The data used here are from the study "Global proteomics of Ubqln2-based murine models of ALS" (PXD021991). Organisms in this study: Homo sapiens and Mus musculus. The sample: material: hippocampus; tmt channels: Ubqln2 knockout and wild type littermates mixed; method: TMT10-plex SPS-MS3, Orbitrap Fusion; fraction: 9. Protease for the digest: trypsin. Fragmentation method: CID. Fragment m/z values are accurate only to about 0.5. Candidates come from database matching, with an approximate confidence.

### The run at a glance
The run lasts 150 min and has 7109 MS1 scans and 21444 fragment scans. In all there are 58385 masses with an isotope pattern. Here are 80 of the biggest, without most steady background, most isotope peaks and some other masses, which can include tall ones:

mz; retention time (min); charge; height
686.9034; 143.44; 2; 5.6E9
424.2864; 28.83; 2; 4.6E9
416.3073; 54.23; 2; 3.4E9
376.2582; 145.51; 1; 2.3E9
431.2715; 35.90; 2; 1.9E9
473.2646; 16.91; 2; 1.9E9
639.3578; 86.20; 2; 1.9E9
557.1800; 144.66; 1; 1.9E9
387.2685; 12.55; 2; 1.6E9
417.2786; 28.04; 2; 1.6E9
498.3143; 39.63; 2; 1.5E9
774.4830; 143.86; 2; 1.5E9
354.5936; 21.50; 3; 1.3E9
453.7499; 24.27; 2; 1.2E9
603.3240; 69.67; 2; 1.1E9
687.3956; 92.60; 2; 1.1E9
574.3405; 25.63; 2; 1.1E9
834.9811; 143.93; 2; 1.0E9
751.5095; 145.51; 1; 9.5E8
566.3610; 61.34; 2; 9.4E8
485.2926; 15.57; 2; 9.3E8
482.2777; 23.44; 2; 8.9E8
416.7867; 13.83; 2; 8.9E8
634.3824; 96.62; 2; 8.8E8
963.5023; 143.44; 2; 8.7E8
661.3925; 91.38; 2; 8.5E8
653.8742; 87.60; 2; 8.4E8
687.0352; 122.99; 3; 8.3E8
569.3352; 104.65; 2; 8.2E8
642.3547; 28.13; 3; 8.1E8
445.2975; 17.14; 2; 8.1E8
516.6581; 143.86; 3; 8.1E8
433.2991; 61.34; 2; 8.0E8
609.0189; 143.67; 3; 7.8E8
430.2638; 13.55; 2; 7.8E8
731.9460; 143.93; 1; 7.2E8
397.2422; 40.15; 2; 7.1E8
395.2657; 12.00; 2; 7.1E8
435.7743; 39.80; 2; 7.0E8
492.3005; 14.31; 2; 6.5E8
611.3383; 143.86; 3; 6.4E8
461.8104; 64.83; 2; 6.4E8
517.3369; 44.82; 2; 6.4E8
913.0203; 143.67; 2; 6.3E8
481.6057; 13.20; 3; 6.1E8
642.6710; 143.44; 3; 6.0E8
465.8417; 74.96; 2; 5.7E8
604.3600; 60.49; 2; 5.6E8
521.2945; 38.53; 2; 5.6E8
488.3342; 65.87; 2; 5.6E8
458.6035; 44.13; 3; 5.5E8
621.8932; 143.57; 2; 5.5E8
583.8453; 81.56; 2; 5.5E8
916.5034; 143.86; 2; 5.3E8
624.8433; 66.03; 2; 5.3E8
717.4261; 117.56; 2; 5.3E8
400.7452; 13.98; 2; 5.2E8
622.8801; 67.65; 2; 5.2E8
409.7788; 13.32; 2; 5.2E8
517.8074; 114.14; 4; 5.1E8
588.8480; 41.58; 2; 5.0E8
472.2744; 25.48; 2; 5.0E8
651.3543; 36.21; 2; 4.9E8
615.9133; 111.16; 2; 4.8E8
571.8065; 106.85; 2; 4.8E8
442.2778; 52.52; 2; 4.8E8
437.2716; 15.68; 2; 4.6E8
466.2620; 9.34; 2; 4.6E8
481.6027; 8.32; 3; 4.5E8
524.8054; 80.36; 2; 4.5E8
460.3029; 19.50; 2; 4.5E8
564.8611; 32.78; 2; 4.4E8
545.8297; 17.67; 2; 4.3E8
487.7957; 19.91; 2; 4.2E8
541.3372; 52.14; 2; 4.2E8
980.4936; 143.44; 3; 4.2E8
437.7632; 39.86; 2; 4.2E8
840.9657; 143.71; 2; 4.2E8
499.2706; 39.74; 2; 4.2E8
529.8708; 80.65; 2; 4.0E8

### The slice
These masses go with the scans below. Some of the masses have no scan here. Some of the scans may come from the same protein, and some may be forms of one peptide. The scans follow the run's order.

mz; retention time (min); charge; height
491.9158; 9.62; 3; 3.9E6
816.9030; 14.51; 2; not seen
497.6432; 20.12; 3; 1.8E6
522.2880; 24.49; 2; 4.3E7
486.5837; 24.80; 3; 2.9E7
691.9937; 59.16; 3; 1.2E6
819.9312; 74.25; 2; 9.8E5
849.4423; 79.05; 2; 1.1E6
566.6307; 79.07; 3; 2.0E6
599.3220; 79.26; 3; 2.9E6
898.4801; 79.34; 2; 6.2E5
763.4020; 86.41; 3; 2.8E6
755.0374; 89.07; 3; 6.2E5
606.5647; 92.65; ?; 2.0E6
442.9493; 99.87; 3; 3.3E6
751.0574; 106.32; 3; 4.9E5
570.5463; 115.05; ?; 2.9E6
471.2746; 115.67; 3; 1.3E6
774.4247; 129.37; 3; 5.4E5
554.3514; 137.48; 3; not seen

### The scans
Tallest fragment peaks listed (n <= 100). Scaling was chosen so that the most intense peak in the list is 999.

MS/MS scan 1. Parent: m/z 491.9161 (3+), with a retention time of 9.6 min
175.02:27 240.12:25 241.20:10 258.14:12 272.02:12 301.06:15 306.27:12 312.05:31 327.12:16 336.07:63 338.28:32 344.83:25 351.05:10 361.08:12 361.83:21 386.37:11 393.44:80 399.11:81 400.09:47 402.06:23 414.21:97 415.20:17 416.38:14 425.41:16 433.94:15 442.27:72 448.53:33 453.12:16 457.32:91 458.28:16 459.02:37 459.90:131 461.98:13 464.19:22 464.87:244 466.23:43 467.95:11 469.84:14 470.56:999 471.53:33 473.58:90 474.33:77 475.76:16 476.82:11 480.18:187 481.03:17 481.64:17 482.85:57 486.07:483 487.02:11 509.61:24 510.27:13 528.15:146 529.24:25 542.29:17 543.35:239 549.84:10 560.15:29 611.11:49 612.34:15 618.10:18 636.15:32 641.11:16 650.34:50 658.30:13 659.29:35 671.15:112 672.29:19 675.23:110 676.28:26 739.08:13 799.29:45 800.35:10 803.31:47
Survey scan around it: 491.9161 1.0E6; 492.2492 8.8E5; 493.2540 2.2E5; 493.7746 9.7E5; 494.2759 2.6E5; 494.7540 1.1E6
Peaks accounted for: 175.02 is y1 +R, 312.05 is y2 +H, 399.11 is y3 +S, 528.15 is y4 +E, 675.23 is y5 +M(+15.99), 338.28 is y5++, 803.31 is y6 +Q, 402.06 is y6++, 466.23 is y7++ +Q, 414.21 is b2 +(+229.16)-AL, 543.35 is b3 +E, 799.29 is b5 +QQ, 473.58 is b6++ +M(+15.99), 650.34 is b9++ +ESH, 457.32 is y7-H2O++, 464.87 is b6-H2O++, 486.07 is prec-H2O+++, 415.20 is b2 iso1, 676.28 is y5 iso1, 800.35 is b5 iso1
Call: (+229.16)-ALEQQM(+15.99)ESHR (99%)
Source protein: Kinesin heavy chain isoform 5C (Kif5c, P28738)

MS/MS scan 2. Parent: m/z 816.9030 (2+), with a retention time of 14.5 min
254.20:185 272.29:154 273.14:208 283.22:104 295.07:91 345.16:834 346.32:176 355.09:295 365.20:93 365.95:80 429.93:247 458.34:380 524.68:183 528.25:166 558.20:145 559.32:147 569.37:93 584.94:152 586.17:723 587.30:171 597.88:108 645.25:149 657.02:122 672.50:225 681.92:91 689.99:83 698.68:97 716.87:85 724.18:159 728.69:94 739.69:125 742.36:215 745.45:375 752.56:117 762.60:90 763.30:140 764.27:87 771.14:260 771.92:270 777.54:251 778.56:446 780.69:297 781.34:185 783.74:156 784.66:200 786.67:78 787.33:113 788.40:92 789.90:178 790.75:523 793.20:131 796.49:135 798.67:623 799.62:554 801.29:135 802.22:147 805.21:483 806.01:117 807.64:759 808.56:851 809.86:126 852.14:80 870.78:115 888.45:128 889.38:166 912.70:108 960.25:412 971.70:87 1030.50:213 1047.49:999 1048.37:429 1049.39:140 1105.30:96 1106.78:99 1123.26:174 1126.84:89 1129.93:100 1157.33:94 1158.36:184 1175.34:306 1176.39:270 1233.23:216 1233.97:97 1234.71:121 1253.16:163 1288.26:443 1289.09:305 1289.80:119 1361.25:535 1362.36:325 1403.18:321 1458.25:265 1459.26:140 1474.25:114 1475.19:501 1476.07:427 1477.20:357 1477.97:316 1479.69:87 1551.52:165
Peaks accounted for: 272.29 is y2 +PR, 528.25 is y4 +QQ, 745.45 is y6 +C(+57.02)G, 960.25 is y8 +SQ, 1047.49 is y9 +S, 1175.34 is y10 +Q, 1288.26 is y11 +L, 345.16 is b1 +(+229.16)-D, 458.34 is b2 +L, 586.17 is b3 +Q, 888.45 is b6 +SSQ, 1105.30 is b8 +C(+57.02)G, 1158.36 is y10-NH3, 742.36 is b5-H2O, 558.20 is a3, 645.25 is a4, 807.64 is prec-H2O++, 587.30 is b3 iso1, 1176.39 is y10 iso1, 1289.09 is y11 iso1
Call: (+229.16)-DLQSSQC(+57.02)GQQPR (99%)
Source protein: E3 ubiquitin-protein ligase SH3RF1 (Sh3rf1, Q69ZI1)

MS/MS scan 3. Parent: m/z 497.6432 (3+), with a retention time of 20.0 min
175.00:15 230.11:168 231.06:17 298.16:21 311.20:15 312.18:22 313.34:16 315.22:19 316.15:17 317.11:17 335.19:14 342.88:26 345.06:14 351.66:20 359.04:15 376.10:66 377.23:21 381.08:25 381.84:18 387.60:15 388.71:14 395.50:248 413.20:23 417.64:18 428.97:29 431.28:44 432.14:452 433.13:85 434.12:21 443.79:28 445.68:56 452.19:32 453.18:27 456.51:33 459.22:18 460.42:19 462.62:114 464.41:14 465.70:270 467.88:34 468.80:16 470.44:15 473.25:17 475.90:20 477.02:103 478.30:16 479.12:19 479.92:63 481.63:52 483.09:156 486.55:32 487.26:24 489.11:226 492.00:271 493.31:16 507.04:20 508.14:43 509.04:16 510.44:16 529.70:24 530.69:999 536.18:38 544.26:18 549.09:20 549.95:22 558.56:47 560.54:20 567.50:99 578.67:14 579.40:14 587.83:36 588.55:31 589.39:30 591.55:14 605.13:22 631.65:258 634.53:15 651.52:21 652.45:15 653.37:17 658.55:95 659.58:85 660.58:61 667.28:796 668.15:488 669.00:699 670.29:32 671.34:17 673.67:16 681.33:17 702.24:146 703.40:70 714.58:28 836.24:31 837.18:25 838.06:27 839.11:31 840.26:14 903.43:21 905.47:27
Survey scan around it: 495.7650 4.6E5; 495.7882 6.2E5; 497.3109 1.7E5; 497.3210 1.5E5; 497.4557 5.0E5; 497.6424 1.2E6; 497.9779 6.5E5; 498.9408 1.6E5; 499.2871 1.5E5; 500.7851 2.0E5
Peaks accounted for: 376.10 is y1 +K(+229.16), 477.02 is y2 +T, 605.13 is y3 +Q, 702.24 is y4 +P, 351.66 is y4++, 530.69 is y5++ +K(+229.16), 587.83 is y6++ +D, 432.14 is b2 +(+229.16)-SD, 395.50 is b3++ +K(+229.16), 443.79 is b4++ +P, 377.23 is y1 iso1, 433.13 is b2 iso1, 703.40 is y4 iso1
Call: (+229.16)-SDK(+229.16)PQTK(+229.16) (95%)
Source protein: Transcription factor 4 (Tcf4, Q60722)

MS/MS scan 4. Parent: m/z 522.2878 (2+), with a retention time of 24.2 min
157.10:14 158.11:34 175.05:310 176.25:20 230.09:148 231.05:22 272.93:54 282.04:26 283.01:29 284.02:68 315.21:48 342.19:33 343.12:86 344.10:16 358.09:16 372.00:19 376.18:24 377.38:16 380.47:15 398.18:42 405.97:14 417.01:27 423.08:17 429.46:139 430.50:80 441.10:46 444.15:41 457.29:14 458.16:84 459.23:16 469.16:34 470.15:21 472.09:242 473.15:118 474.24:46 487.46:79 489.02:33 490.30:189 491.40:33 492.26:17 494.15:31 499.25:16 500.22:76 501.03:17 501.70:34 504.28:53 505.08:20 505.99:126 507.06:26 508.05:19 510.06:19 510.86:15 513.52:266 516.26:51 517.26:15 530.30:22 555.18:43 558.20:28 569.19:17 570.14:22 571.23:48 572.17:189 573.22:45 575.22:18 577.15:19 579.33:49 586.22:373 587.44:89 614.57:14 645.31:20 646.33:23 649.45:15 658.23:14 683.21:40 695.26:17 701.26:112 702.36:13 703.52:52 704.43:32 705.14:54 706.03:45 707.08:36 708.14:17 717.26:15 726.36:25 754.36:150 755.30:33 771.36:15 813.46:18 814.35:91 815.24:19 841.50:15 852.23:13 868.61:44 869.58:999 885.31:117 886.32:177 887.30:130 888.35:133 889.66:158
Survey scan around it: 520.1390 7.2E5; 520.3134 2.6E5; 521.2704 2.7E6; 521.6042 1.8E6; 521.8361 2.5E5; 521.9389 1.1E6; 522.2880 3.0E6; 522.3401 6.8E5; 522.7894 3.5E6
Peaks accounted for: 175.05 is y1 +R, 458.16 is y4 +PAD, 230.09 is y4++, 572.17 is y5 +N, 701.26 is y6 +E, 472.09 is b2 +(+229.16)-LE, 586.22 is b3 +N, 754.36 is b5 +PA, 869.58 is b6 +D, 158.11 is y1-NH3, 441.10 is y4-NH3, 555.18 is y5-NH3, 315.21 is a1, 444.15 is a2, 558.20 is a3, 726.36 is a5, 343.12 is b1 or y3-H2O, 513.52 is prec-H2O++, 459.23 is y4 iso1, 573.22 is y5 iso1, 702.36 is y6 iso1, 755.30 is b5 iso1
Call: (+229.16)-LENPADR (95%)
Source protein: SLIT-ROBO Rho GTPase-activating protein 3 (Srgap3, Q812A2)

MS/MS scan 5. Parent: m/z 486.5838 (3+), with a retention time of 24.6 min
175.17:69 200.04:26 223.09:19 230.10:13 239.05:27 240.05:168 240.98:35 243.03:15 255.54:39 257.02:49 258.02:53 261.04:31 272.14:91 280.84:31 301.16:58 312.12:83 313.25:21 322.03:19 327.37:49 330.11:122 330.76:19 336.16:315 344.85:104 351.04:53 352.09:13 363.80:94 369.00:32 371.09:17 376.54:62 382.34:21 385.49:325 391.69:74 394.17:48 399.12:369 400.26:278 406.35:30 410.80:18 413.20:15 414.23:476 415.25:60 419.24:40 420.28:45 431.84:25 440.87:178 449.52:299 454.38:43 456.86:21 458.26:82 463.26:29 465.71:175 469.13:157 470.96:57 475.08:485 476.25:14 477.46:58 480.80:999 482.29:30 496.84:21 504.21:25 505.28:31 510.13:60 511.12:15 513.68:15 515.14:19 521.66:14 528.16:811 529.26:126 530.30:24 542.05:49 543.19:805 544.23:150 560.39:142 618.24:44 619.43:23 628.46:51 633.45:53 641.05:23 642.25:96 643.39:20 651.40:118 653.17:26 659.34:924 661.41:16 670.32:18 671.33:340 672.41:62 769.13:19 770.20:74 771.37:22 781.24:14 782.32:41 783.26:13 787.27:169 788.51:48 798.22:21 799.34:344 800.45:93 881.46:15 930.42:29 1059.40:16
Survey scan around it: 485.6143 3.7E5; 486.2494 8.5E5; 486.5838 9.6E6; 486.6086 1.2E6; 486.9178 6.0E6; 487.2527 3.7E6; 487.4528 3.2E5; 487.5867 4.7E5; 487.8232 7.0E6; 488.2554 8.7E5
Relative to scan 1, this peptide measures about 16.00 Da lighter. The peaks in common include that scan's b2, b3, b5, y1, y2, y3 and y4. Shifted by that mass, divided by the ion's charge: scan 1's b6++ to 465.71, b9++ to 642.25, y5 to 659.34, y5++ to 330.11, y6 to 787.27.
Peaks accounted for: 175.17 is y1 +R, 312.12 is y2 +H, 399.12 is y3 +S, 200.04 is y3++, 528.16 is y4 +E, 659.34 is y5 +M, 330.11 is y5++, 787.27 is y6 +Q, 394.17 is y6++, 458.26 is y7++ +Q, 301.16 is b1 +(+229.16)-A, 414.23 is b2 +L, 543.19 is b3 +E, 272.14 is b3++, 671.33 is b4 +Q, 336.16 is b4++, 799.34 is b5 +Q, 930.42 is b6 +M, 465.71 is b6++, 642.25 is b9++ +ESH, 510.13 is y4-H2O, 782.32 is b5-NH3, 480.80 is prec-H2O+++, 415.25 is b2 iso1, 511.12 is y4-H2O iso1, 529.26 is y4 iso1, 544.23 is b3 iso1, 672.41 is b4 iso1, 783.26 is b5-NH3 iso1, 800.45 is b5 iso1
Call: (+229.16)-ALEQQMESHR (99%)
Source protein: Kinesin heavy chain isoform 5C (Kif5c, P28738)

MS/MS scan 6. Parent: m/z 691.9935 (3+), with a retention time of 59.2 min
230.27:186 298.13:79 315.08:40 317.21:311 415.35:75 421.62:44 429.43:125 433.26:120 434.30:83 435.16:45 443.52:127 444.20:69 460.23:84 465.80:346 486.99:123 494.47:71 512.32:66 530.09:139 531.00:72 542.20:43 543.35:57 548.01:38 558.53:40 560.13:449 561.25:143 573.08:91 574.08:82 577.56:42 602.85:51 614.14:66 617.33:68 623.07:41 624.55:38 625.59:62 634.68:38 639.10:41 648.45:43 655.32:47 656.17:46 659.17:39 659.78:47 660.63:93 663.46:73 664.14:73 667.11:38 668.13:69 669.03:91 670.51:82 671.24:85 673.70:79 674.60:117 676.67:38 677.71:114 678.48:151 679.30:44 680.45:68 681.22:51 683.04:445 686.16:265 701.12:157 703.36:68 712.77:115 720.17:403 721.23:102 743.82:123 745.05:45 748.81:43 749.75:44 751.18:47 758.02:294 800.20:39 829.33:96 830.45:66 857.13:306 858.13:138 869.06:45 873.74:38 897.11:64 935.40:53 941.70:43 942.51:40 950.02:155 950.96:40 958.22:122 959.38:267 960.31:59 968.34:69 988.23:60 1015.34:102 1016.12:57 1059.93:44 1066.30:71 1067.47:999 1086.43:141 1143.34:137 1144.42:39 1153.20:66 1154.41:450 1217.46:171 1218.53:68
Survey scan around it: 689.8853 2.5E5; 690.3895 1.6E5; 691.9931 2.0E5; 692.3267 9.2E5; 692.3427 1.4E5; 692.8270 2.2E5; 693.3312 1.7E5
Peaks accounted for: 560.13 is y4, 720.17 is y5 +C(+57.02), 857.13 is y6 +H, 988.23 is y7 +M, 530.09 is y8++ +A, 623.07 is y10++ +GE, 751.18 is y12++ +QQ, 460.23 is b2 +(+229.16)-VM, 829.33 is b5 +LQQ, 1015.34 is b7 +GE, 1086.43 is b8 +A, 1217.46 is b9 +M, 677.71 is b10++ +H, 758.02 is b11++ +C(+57.02), 686.16 is prec-H2O+++, 561.25 is y4 iso1, 721.23 is y5 iso1, 830.45 is b5 iso1, 858.13 is y6 iso1, 1218.53 is b9 iso1
Call: (+229.16)-VMLQQGEAMHC(+57.02)PQC(+57.02)R (99%)
Source protein: RanBP-type and C3HC4-type zinc finger-containing protein 1 (Rbck1, Q9WUB0)

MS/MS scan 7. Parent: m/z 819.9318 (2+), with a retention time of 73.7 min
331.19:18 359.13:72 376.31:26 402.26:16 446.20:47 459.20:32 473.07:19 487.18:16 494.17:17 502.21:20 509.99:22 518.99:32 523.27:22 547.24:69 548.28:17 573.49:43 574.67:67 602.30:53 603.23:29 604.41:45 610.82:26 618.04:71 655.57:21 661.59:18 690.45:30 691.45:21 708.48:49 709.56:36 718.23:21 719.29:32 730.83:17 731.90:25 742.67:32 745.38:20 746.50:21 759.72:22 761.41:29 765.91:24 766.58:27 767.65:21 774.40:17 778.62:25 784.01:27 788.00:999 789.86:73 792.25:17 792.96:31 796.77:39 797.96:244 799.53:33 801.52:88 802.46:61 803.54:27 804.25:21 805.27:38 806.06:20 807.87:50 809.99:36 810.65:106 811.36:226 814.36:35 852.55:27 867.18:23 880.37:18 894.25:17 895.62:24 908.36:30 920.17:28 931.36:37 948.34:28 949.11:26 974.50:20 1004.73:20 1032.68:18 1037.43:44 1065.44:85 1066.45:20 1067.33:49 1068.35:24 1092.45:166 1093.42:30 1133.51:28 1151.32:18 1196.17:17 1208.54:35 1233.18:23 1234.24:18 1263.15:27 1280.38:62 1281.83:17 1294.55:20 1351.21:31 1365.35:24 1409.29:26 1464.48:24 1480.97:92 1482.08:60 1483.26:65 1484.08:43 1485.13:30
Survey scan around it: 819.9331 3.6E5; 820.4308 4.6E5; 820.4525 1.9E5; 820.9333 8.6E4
Peaks accounted for: 602.30 is y5, 1092.45 is y9, 359.13 is b1 +(+229.16)-E, 446.20 is b2 +S, 547.24 is b3 +T, 908.36 is b6 +PTY, 1037.43 is b7 +E, 1133.51 is b8-H2O, 331.19 is a1, 810.65 is prec-H2O++, 548.28 is b3 iso1, 1093.42 is y9 iso1
Call: (+229.16)-ESTPTYENSLLR (99%)
Source protein: Isoform 4 of Connector enhancer of kinase suppressor of ras 2 (CNKSR2, Q8WXI2-5, Homo sapiens)

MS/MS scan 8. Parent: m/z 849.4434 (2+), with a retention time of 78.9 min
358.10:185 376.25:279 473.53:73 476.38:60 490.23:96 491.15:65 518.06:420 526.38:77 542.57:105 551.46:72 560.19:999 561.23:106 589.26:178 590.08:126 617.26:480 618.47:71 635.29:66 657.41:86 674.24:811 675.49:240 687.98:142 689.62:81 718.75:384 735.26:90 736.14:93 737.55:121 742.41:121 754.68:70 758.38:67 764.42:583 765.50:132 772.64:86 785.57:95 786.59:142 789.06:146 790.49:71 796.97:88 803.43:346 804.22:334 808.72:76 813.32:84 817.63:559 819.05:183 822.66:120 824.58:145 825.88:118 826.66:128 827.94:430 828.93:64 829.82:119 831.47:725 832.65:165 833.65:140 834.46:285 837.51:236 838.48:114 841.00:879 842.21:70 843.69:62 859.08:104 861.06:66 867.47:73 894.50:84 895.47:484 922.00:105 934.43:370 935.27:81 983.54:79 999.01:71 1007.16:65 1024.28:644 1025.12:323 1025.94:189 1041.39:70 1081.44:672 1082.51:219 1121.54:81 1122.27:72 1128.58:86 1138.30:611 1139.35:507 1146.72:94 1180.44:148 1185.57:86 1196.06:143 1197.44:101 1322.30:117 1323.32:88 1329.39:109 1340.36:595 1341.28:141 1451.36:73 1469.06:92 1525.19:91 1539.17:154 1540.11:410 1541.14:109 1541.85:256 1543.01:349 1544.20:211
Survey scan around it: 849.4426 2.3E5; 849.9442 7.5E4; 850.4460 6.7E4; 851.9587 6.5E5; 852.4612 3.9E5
Peaks accounted for: 376.25 is y1 +K(+229.16), 560.19 is y3 +PS, 674.24 is y4 +N, 803.43 is y5 +E, 934.43 is y6 +M, 1081.44 is y7 +F, 1180.44 is y8 +V, 1340.36 is y9 +C(+57.02), 358.10 is b1 +(+229.16)-Q, 518.06 is b2 +C(+57.02), 617.26 is b3 +V, 764.42 is b4 +F, 895.47 is b5 +M, 1024.28 is b6 +E, 1138.30 is b7 +N, 1007.16 is b6-NH3, 490.23 is a2, 589.26 is a3, 867.47 is a5, 561.23 is y3 iso1, 765.50 is b4 iso1, 935.27 is y6 iso1, 1025.12 is b6 iso1, 1082.51 is y7 iso1, 1139.35 is b7 iso1, 1341.28 is y9 iso1
Call: (+229.16)-QC(+57.02)VFMENPSK(+229.16) (99%)
Source protein: C2 domain-containing protein 5 (C2cd5, Q7TPS5)

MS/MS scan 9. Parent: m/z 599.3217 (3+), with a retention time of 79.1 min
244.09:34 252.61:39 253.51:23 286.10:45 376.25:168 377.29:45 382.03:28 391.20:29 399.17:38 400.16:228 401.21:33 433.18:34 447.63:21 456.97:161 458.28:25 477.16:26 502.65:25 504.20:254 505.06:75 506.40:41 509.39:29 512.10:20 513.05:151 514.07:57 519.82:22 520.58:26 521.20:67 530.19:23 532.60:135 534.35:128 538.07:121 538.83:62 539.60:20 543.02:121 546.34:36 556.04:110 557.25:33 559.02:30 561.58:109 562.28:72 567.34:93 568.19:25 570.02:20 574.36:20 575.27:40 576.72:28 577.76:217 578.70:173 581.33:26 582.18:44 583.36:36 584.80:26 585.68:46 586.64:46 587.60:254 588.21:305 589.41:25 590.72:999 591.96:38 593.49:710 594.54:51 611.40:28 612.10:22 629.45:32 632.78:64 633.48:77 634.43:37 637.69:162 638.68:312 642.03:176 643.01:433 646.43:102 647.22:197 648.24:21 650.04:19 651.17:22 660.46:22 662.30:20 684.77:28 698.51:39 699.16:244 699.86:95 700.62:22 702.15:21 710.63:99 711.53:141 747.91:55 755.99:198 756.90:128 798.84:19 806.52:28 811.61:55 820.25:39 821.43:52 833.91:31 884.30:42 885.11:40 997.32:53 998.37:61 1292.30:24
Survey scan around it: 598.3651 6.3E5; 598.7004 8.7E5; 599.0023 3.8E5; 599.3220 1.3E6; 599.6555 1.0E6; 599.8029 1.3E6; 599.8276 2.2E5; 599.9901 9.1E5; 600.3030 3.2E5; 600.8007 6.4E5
Peaks accounted for: 376.25 is y1 +K(+229.16), 504.20 is y2 +Q, 575.27 is y3 +A, 662.30 is y4 +S, 456.97 is y6++ +LH, 577.76 is y8++ +NQ, 699.16 is y10++ +LE, 755.99 is y11++ +N, 538.07 is y12+++ +T, 561.58 is y13+++ +A, 286.10 is b3 +(+42.01)-AAT, 513.05 is b5 +NL, 884.30 is b8 +ENQ, 997.32 is b9 +L, 647.22 is b12++ +HSA, 710.63 is b13++ +Q, 382.03 is b4-H2O, 637.69 is b12-H2O++, 400.16 is b4 or y5++, 642.03 is b6 or y9++, 593.49 is prec-H2O+++, 377.29 is y1 iso1, 505.06 is y2 iso1, 514.07 is b5 iso1
Call: (+42.01)-AATNLENQLHSAQK(+229.16) (99%)
Source protein: Coiled-coil domain-containing protein 92 (Ccdc92, Q8VDN4)

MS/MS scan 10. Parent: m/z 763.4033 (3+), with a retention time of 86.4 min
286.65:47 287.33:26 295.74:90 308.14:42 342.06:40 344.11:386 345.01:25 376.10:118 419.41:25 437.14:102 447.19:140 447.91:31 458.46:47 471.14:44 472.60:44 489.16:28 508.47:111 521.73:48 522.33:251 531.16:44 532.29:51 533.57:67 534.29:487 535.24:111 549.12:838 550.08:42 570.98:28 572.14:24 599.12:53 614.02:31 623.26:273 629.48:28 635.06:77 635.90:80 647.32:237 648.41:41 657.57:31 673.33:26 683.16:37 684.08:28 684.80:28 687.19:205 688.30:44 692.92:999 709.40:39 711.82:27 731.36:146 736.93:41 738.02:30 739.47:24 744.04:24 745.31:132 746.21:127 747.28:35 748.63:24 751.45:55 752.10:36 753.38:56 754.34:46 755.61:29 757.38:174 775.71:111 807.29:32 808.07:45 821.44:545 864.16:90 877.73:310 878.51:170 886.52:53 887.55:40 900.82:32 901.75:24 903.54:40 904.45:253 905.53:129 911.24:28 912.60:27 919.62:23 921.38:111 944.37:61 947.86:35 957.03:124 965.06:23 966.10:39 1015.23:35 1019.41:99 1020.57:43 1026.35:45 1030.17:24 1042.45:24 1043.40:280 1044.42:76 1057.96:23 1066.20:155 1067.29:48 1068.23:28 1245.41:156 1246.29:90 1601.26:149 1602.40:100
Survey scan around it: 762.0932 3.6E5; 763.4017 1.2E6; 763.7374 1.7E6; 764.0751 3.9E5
Peaks accounted for: 376.10 is y1 +K(+229.16), 447.19 is y2 +A, 534.29 is y3 +S, 647.32 is y4 +I, 904.45 is y6 +EQ, 1019.41 is y7 +D, 1245.41 is y9 +PE, 623.26 is y9++, 687.19 is b3 +(+229.16)-WRN(+0.98), 344.11 is b3++, 437.14 is b5++ +GE, 944.37 is b6 +A, 1043.40 is b7 +V, 522.33 is b7++, 692.92 is b10++ +PED, 821.44 is b12++ +EQ, 877.73 is b13++ +I, 921.38 is b14++ +S, 957.03 is b15++ +A, 535.24 is y3 iso1, 648.41 is y4 iso1, 688.30 is b3 iso1, 905.53 is y6 iso1, 1020.57 is y7 iso1, 1044.42 is b7 iso1, 1246.29 is y9 iso1
Call: (+229.16)-WRN(+0.98)GEAVPEDEQISAK(+229.16) (98%)
Source protein: Kinesin heavy chain isoform 5C (Kif5c, P28738)

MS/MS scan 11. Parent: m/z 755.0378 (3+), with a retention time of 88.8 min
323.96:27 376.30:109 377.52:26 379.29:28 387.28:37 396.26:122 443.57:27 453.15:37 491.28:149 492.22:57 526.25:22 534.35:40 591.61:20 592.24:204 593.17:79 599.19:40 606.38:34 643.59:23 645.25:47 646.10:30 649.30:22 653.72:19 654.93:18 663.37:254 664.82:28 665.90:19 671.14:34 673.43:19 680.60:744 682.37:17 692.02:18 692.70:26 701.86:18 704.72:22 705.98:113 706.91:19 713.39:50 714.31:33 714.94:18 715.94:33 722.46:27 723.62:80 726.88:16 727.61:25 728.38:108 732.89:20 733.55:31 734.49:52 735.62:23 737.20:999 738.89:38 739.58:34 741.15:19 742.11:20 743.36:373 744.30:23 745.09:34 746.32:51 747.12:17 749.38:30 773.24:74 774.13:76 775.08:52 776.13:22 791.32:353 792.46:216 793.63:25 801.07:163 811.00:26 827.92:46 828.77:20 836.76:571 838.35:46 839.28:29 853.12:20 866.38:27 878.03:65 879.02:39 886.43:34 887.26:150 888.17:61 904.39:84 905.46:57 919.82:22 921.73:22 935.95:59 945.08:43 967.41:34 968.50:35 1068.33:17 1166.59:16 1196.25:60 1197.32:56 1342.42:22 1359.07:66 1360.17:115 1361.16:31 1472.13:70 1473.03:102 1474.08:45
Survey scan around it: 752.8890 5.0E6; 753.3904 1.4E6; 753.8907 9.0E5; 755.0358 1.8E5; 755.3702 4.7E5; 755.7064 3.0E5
Peaks accounted for: 376.30 is y1 +K(+229.16), 491.28 is y2 +D, 592.24 is y3 +T, 663.37 is y4 +A, 791.32 is y5 +Q, 396.26 is y5++, 904.39 is y6 +I, 534.35 is y7++ +Y, 713.39 is y10++ +EN(+0.98)N, 838.35 is b5, 967.41 is b6 +E, 680.60 is b9++ +N(+0.98)NY, 737.20 is b10++ +I, 801.07 is b11++ +Q, 836.76 is b12++ +A, 887.26 is b13++ +T, 492.22 is y2 iso1, 593.17 is y3 iso1, 792.46 is y5 iso1, 839.28 is b5 iso1, 905.46 is y6 iso1
Call: (+229.16)-VADYC(+57.02)EN(+0.98)NYIQATDK(+229.16) (55%); or (+229.16)-VADYC(+57.02)ENN(+0.98)YIQATDK(+229.16) (40%)
Source protein: Abl interactor 1 (Abi1, Q8CBW3)

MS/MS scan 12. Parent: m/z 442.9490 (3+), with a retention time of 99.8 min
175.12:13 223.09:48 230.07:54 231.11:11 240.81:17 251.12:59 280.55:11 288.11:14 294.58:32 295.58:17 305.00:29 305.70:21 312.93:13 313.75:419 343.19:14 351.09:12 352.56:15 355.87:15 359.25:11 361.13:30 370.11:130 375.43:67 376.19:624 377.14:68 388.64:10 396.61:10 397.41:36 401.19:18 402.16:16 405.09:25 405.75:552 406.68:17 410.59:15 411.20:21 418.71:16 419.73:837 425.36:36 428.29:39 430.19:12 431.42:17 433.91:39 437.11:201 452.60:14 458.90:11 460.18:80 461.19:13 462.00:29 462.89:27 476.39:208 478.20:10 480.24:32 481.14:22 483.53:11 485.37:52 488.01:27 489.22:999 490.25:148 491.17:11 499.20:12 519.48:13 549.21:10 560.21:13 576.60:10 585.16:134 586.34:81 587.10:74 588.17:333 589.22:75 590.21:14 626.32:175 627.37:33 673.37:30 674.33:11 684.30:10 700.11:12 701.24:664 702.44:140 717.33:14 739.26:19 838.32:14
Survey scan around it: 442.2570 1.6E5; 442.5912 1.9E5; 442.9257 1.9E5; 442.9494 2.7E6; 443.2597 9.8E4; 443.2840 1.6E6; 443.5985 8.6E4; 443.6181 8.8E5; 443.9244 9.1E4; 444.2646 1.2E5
Peaks accounted for: 376.19 is y1 +K(+229.16), 489.22 is y2 +L, 626.32 is y3 +H, 313.75 is y3++, 370.11 is y4++ +L, 361.13 is b1 +(+229.16)-M, 460.18 is b2 +V, 588.17 is b3 +Q, 701.24 is b4 +L, 419.73 is b5++ +H, 476.39 is b6++ +L, 437.11 is prec-H2O+++, 377.14 is y1 iso1, 461.19 is b2 iso1, 490.25 is y2 iso1, 589.22 is b3 iso1, 627.37 is y3 iso1
Call: (+229.16)-MVQLHLK(+229.16) (99%)
Source protein: Transcription factor 4 (Tcf4, Q60722)

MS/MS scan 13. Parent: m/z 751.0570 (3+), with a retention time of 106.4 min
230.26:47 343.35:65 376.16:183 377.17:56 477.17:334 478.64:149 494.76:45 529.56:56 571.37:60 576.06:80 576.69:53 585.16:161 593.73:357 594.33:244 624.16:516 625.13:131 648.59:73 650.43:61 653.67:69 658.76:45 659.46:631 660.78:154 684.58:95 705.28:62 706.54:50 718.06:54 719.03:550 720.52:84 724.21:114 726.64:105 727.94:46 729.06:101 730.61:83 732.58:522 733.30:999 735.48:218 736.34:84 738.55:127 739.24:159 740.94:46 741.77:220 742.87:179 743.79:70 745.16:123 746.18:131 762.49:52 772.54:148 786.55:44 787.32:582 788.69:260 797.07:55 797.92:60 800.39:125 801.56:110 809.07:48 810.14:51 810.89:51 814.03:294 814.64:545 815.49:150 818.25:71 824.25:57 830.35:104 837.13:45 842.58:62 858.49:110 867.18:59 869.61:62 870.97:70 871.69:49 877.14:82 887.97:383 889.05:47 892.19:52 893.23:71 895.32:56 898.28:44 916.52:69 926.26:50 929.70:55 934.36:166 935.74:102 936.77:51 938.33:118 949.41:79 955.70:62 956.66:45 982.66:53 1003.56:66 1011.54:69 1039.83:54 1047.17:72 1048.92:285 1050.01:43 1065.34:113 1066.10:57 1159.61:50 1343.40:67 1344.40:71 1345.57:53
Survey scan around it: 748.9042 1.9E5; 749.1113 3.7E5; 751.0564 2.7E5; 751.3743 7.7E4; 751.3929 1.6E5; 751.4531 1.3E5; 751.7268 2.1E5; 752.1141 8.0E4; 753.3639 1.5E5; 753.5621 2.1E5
Peaks accounted for: 376.16 is y1 +K(+229.16), 477.17 is y2 +T, 624.16 is y3 +F, 787.32 is y4 +Y, 934.36 is y5 +F, 1065.34 is y6 +M, 478.64 is b6++, 593.73 is b8++ +TE, 659.46 is b9++ +M, 733.30 is b10++ +F, 814.64 is b11++ +Y, 887.97 is b12++ +F, 585.16 is b8-NH3++ or b8-H2O++, 724.21 is b10-NH3++ or b10-H2O++, 938.33 is b13++ or b6-H2O, 745.16 is prec-H2O+++, 377.17 is y1 iso1, 625.13 is y3 iso1
Call: (+229.16)-RANQQETEMFYFTK(+229.16) (99%)
Source protein: SLIT-ROBO Rho GTPase-activating protein 3 (Srgap3, Q812A2)

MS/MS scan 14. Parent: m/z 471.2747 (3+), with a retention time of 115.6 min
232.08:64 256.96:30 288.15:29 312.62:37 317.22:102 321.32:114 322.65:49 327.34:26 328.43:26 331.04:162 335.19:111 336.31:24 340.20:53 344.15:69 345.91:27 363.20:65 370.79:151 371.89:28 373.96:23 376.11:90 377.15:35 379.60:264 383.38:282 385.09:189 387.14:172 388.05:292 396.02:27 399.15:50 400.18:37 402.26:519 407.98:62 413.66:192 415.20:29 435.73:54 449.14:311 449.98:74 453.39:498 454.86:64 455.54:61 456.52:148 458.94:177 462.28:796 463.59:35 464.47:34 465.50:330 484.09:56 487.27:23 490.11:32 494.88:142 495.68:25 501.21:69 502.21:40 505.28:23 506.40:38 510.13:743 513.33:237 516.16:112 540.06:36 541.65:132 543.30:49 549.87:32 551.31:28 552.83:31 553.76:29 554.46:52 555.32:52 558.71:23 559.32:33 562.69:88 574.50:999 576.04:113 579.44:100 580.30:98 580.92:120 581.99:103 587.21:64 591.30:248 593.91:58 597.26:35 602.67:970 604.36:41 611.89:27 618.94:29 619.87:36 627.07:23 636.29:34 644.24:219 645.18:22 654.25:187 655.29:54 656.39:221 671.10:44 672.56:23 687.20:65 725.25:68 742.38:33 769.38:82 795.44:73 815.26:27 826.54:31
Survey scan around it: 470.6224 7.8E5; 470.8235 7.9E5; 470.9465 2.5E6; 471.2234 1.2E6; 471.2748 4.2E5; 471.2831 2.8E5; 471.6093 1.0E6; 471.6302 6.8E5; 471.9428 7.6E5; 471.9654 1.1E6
Peaks accounted for: 232.08 is y2 +GR, 388.05 is y3 +R, 516.16 is y5 +GA, 826.54 is y8 +RGP, 742.38 is b5, 591.30 is b10++, 413.66 is y8++ or b11+++, 449.14 is y9++ or b7++, 465.50 is prec-H2O+++
Call: (+229.16)-VEGARGPGARGR (40%)
Source protein: Ras-related protein Rab-12 (Rab12, A2CG35), if the peptide is right

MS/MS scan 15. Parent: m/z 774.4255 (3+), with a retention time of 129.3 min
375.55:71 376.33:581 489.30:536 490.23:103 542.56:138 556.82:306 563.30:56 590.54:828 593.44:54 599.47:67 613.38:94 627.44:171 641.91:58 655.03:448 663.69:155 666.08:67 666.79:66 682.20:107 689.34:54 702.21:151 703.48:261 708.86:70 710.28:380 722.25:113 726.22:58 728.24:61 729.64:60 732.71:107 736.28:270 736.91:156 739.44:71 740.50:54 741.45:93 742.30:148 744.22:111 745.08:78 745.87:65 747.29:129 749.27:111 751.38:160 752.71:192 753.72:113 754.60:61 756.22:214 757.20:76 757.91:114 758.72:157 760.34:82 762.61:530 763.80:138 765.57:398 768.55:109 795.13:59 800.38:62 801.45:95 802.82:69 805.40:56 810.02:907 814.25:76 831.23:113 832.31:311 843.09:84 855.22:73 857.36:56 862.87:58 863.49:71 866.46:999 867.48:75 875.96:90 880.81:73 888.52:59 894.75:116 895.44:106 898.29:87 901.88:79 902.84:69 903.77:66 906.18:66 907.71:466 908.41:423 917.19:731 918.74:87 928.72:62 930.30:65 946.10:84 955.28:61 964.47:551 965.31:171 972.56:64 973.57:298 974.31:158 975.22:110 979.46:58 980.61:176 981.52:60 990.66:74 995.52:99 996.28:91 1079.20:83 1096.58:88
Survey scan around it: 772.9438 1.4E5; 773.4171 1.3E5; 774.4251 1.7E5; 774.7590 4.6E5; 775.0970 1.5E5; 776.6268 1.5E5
Peaks accounted for: 376.33 is y1 +K(+229.16), 489.30 is y2 +L, 590.54 is y3 +T, 703.48 is y4 +L, 832.31 is y5 +E, 995.52 is y6 +Y, 1096.58 is y7 +T, 599.47 is b3 +(+229.16)-LQQ, 556.82 is b7++, 613.38 is b8++ +L, 663.69 is b9++ +T, 810.02 is b11++ +YE, 866.46 is b12++ +L, 917.19 is b13++ +T, 973.57 is b14++ +L, 979.46 is b6-H2O, 964.47 is b14-H2O++, 736.28 is b4 or b10-H2O++, 768.55 is prec-H2O+++, 490.23 is y2 iso1
Call: (+229.16)-LQQHC(+57.02)TDLTYELTLK(+229.16) (99%)
Source protein: Coiled-coil domain-containing protein 92 (Ccdc92, Q8VDN4)

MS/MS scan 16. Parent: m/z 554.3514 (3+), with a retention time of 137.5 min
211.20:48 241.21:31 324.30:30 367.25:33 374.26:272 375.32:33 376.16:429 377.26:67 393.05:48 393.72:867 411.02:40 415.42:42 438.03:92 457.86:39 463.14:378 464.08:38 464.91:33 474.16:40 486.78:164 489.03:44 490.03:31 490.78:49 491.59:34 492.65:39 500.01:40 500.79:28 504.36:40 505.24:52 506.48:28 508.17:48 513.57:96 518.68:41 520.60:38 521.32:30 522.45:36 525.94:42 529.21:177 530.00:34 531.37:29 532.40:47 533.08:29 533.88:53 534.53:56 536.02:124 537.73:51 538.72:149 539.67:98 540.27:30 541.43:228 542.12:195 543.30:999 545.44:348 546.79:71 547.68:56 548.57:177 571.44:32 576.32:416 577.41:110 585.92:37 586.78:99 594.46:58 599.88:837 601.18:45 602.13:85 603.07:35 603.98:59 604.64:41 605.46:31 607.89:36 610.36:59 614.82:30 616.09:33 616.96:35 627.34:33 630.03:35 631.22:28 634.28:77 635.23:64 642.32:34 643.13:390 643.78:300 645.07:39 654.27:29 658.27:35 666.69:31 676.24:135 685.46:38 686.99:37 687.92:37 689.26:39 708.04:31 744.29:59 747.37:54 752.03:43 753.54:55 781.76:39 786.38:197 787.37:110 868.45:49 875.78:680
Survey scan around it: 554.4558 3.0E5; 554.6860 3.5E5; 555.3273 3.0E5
Peaks accounted for: 376.16 is y1 +K(+229.16), 463.14 is y2 +S, 576.32 is y3 +I, 786.38 is y5 +PI, 393.72 is y5++, 676.24 is b4, 747.37 is b5 +A, 374.26 is b5++, 438.03 is b6++ +Q, 486.78 is b7++ +P, 543.30 is b8++ +I, 599.88 is b9++ +I, 643.13 is b10++ +S, 548.57 is prec-H2O+++, 377.26 is y1 iso1, 464.08 is y2 iso1, 577.41 is y3 iso1, 787.37 is y5 iso1
Call: (+229.16)-IAVYAQPIISK(+229.16) (99%)
Source protein: Ryanodine receptor 3 (Ryr3, A2AGL3)

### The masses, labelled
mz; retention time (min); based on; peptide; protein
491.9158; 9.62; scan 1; (+229.16)-ALEQQM(+15.99)ESHR; Kif5c
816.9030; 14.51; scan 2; (+229.16)-DLQSSQC(+57.02)GQQPR; Sh3rf1
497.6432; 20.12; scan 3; (+229.16)-SDK(+229.16)PQTK(+229.16); Tcf4
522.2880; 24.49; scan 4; (+229.16)-LENPADR; Srgap3
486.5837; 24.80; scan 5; (+229.16)-ALEQQMESHR; Kif5c
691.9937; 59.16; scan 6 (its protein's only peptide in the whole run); (+229.16)-VMLQQGEAMHC(+57.02)PQC(+57.02)R; Rbck1 (rests on one peptide)
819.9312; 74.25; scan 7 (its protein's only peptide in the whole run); (+229.16)-ESTPTYENSLLR; CNKSR2 (rests on one peptide)
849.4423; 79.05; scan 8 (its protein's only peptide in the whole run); (+229.16)-QC(+57.02)VFMENPSK(+229.16); C2cd5 (rests on one peptide)
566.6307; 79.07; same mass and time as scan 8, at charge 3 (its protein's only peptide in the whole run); (+229.16)-QC(+57.02)VFMENPSK(+229.16); C2cd5 (rests on one peptide)
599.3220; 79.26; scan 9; (+42.01)-AATNLENQLHSAQK(+229.16); Ccdc92
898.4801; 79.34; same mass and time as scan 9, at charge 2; (+42.01)-AATNLENQLHSAQK(+229.16); Ccdc92
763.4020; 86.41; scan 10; (+229.16)-WRN(+0.98)GEAVPEDEQISAK(+229.16); Kif5c
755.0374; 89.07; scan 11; (+229.16)-VADYC(+57.02)EN(+0.98)NYIQATDK(+229.16) (site uncertain); Abi1
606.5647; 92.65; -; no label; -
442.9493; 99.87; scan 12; (+229.16)-MVQLHLK(+229.16); Tcf4
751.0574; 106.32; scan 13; (+229.16)-RANQQETEMFYFTK(+229.16); Srgap3
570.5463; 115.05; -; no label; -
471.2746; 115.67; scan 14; (+229.16)-VEGARGPGARGR (only a guess); Rab12, if the peptide is right
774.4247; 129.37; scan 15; (+229.16)-LQQHC(+57.02)TDLTYELTLK(+229.16); Ccdc92
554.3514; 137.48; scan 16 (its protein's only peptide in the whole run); (+229.16)-IAVYAQPIISK(+229.16); Ryr3 (rests on one peptide)

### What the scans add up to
- Scans 1, 5 and 10: 2 peptides of Kinesin heavy chain isoform 5C (Kif5c, P28738). These scans cover residues 370-385 and 701-710 of its 956 residues.
- Scans 3 and 12: 2 peptides of Transcription factor 4 (Tcf4, Q60722). These scans cover residues 593-606 of its 670 residues.
- Scans 4 and 13: 2 peptides of SLIT-ROBO Rho GTPase-activating protein 3 (Srgap3, Q812A2). These scans cover residues 429-442 and 606-612 of its 1099 residues.
- Scans 9 and 15: 2 peptides of Coiled-coil domain-containing protein 92 (Ccdc92, Q8VDN4). These scans cover residues 2-15 and 38-52 of its 314 residues.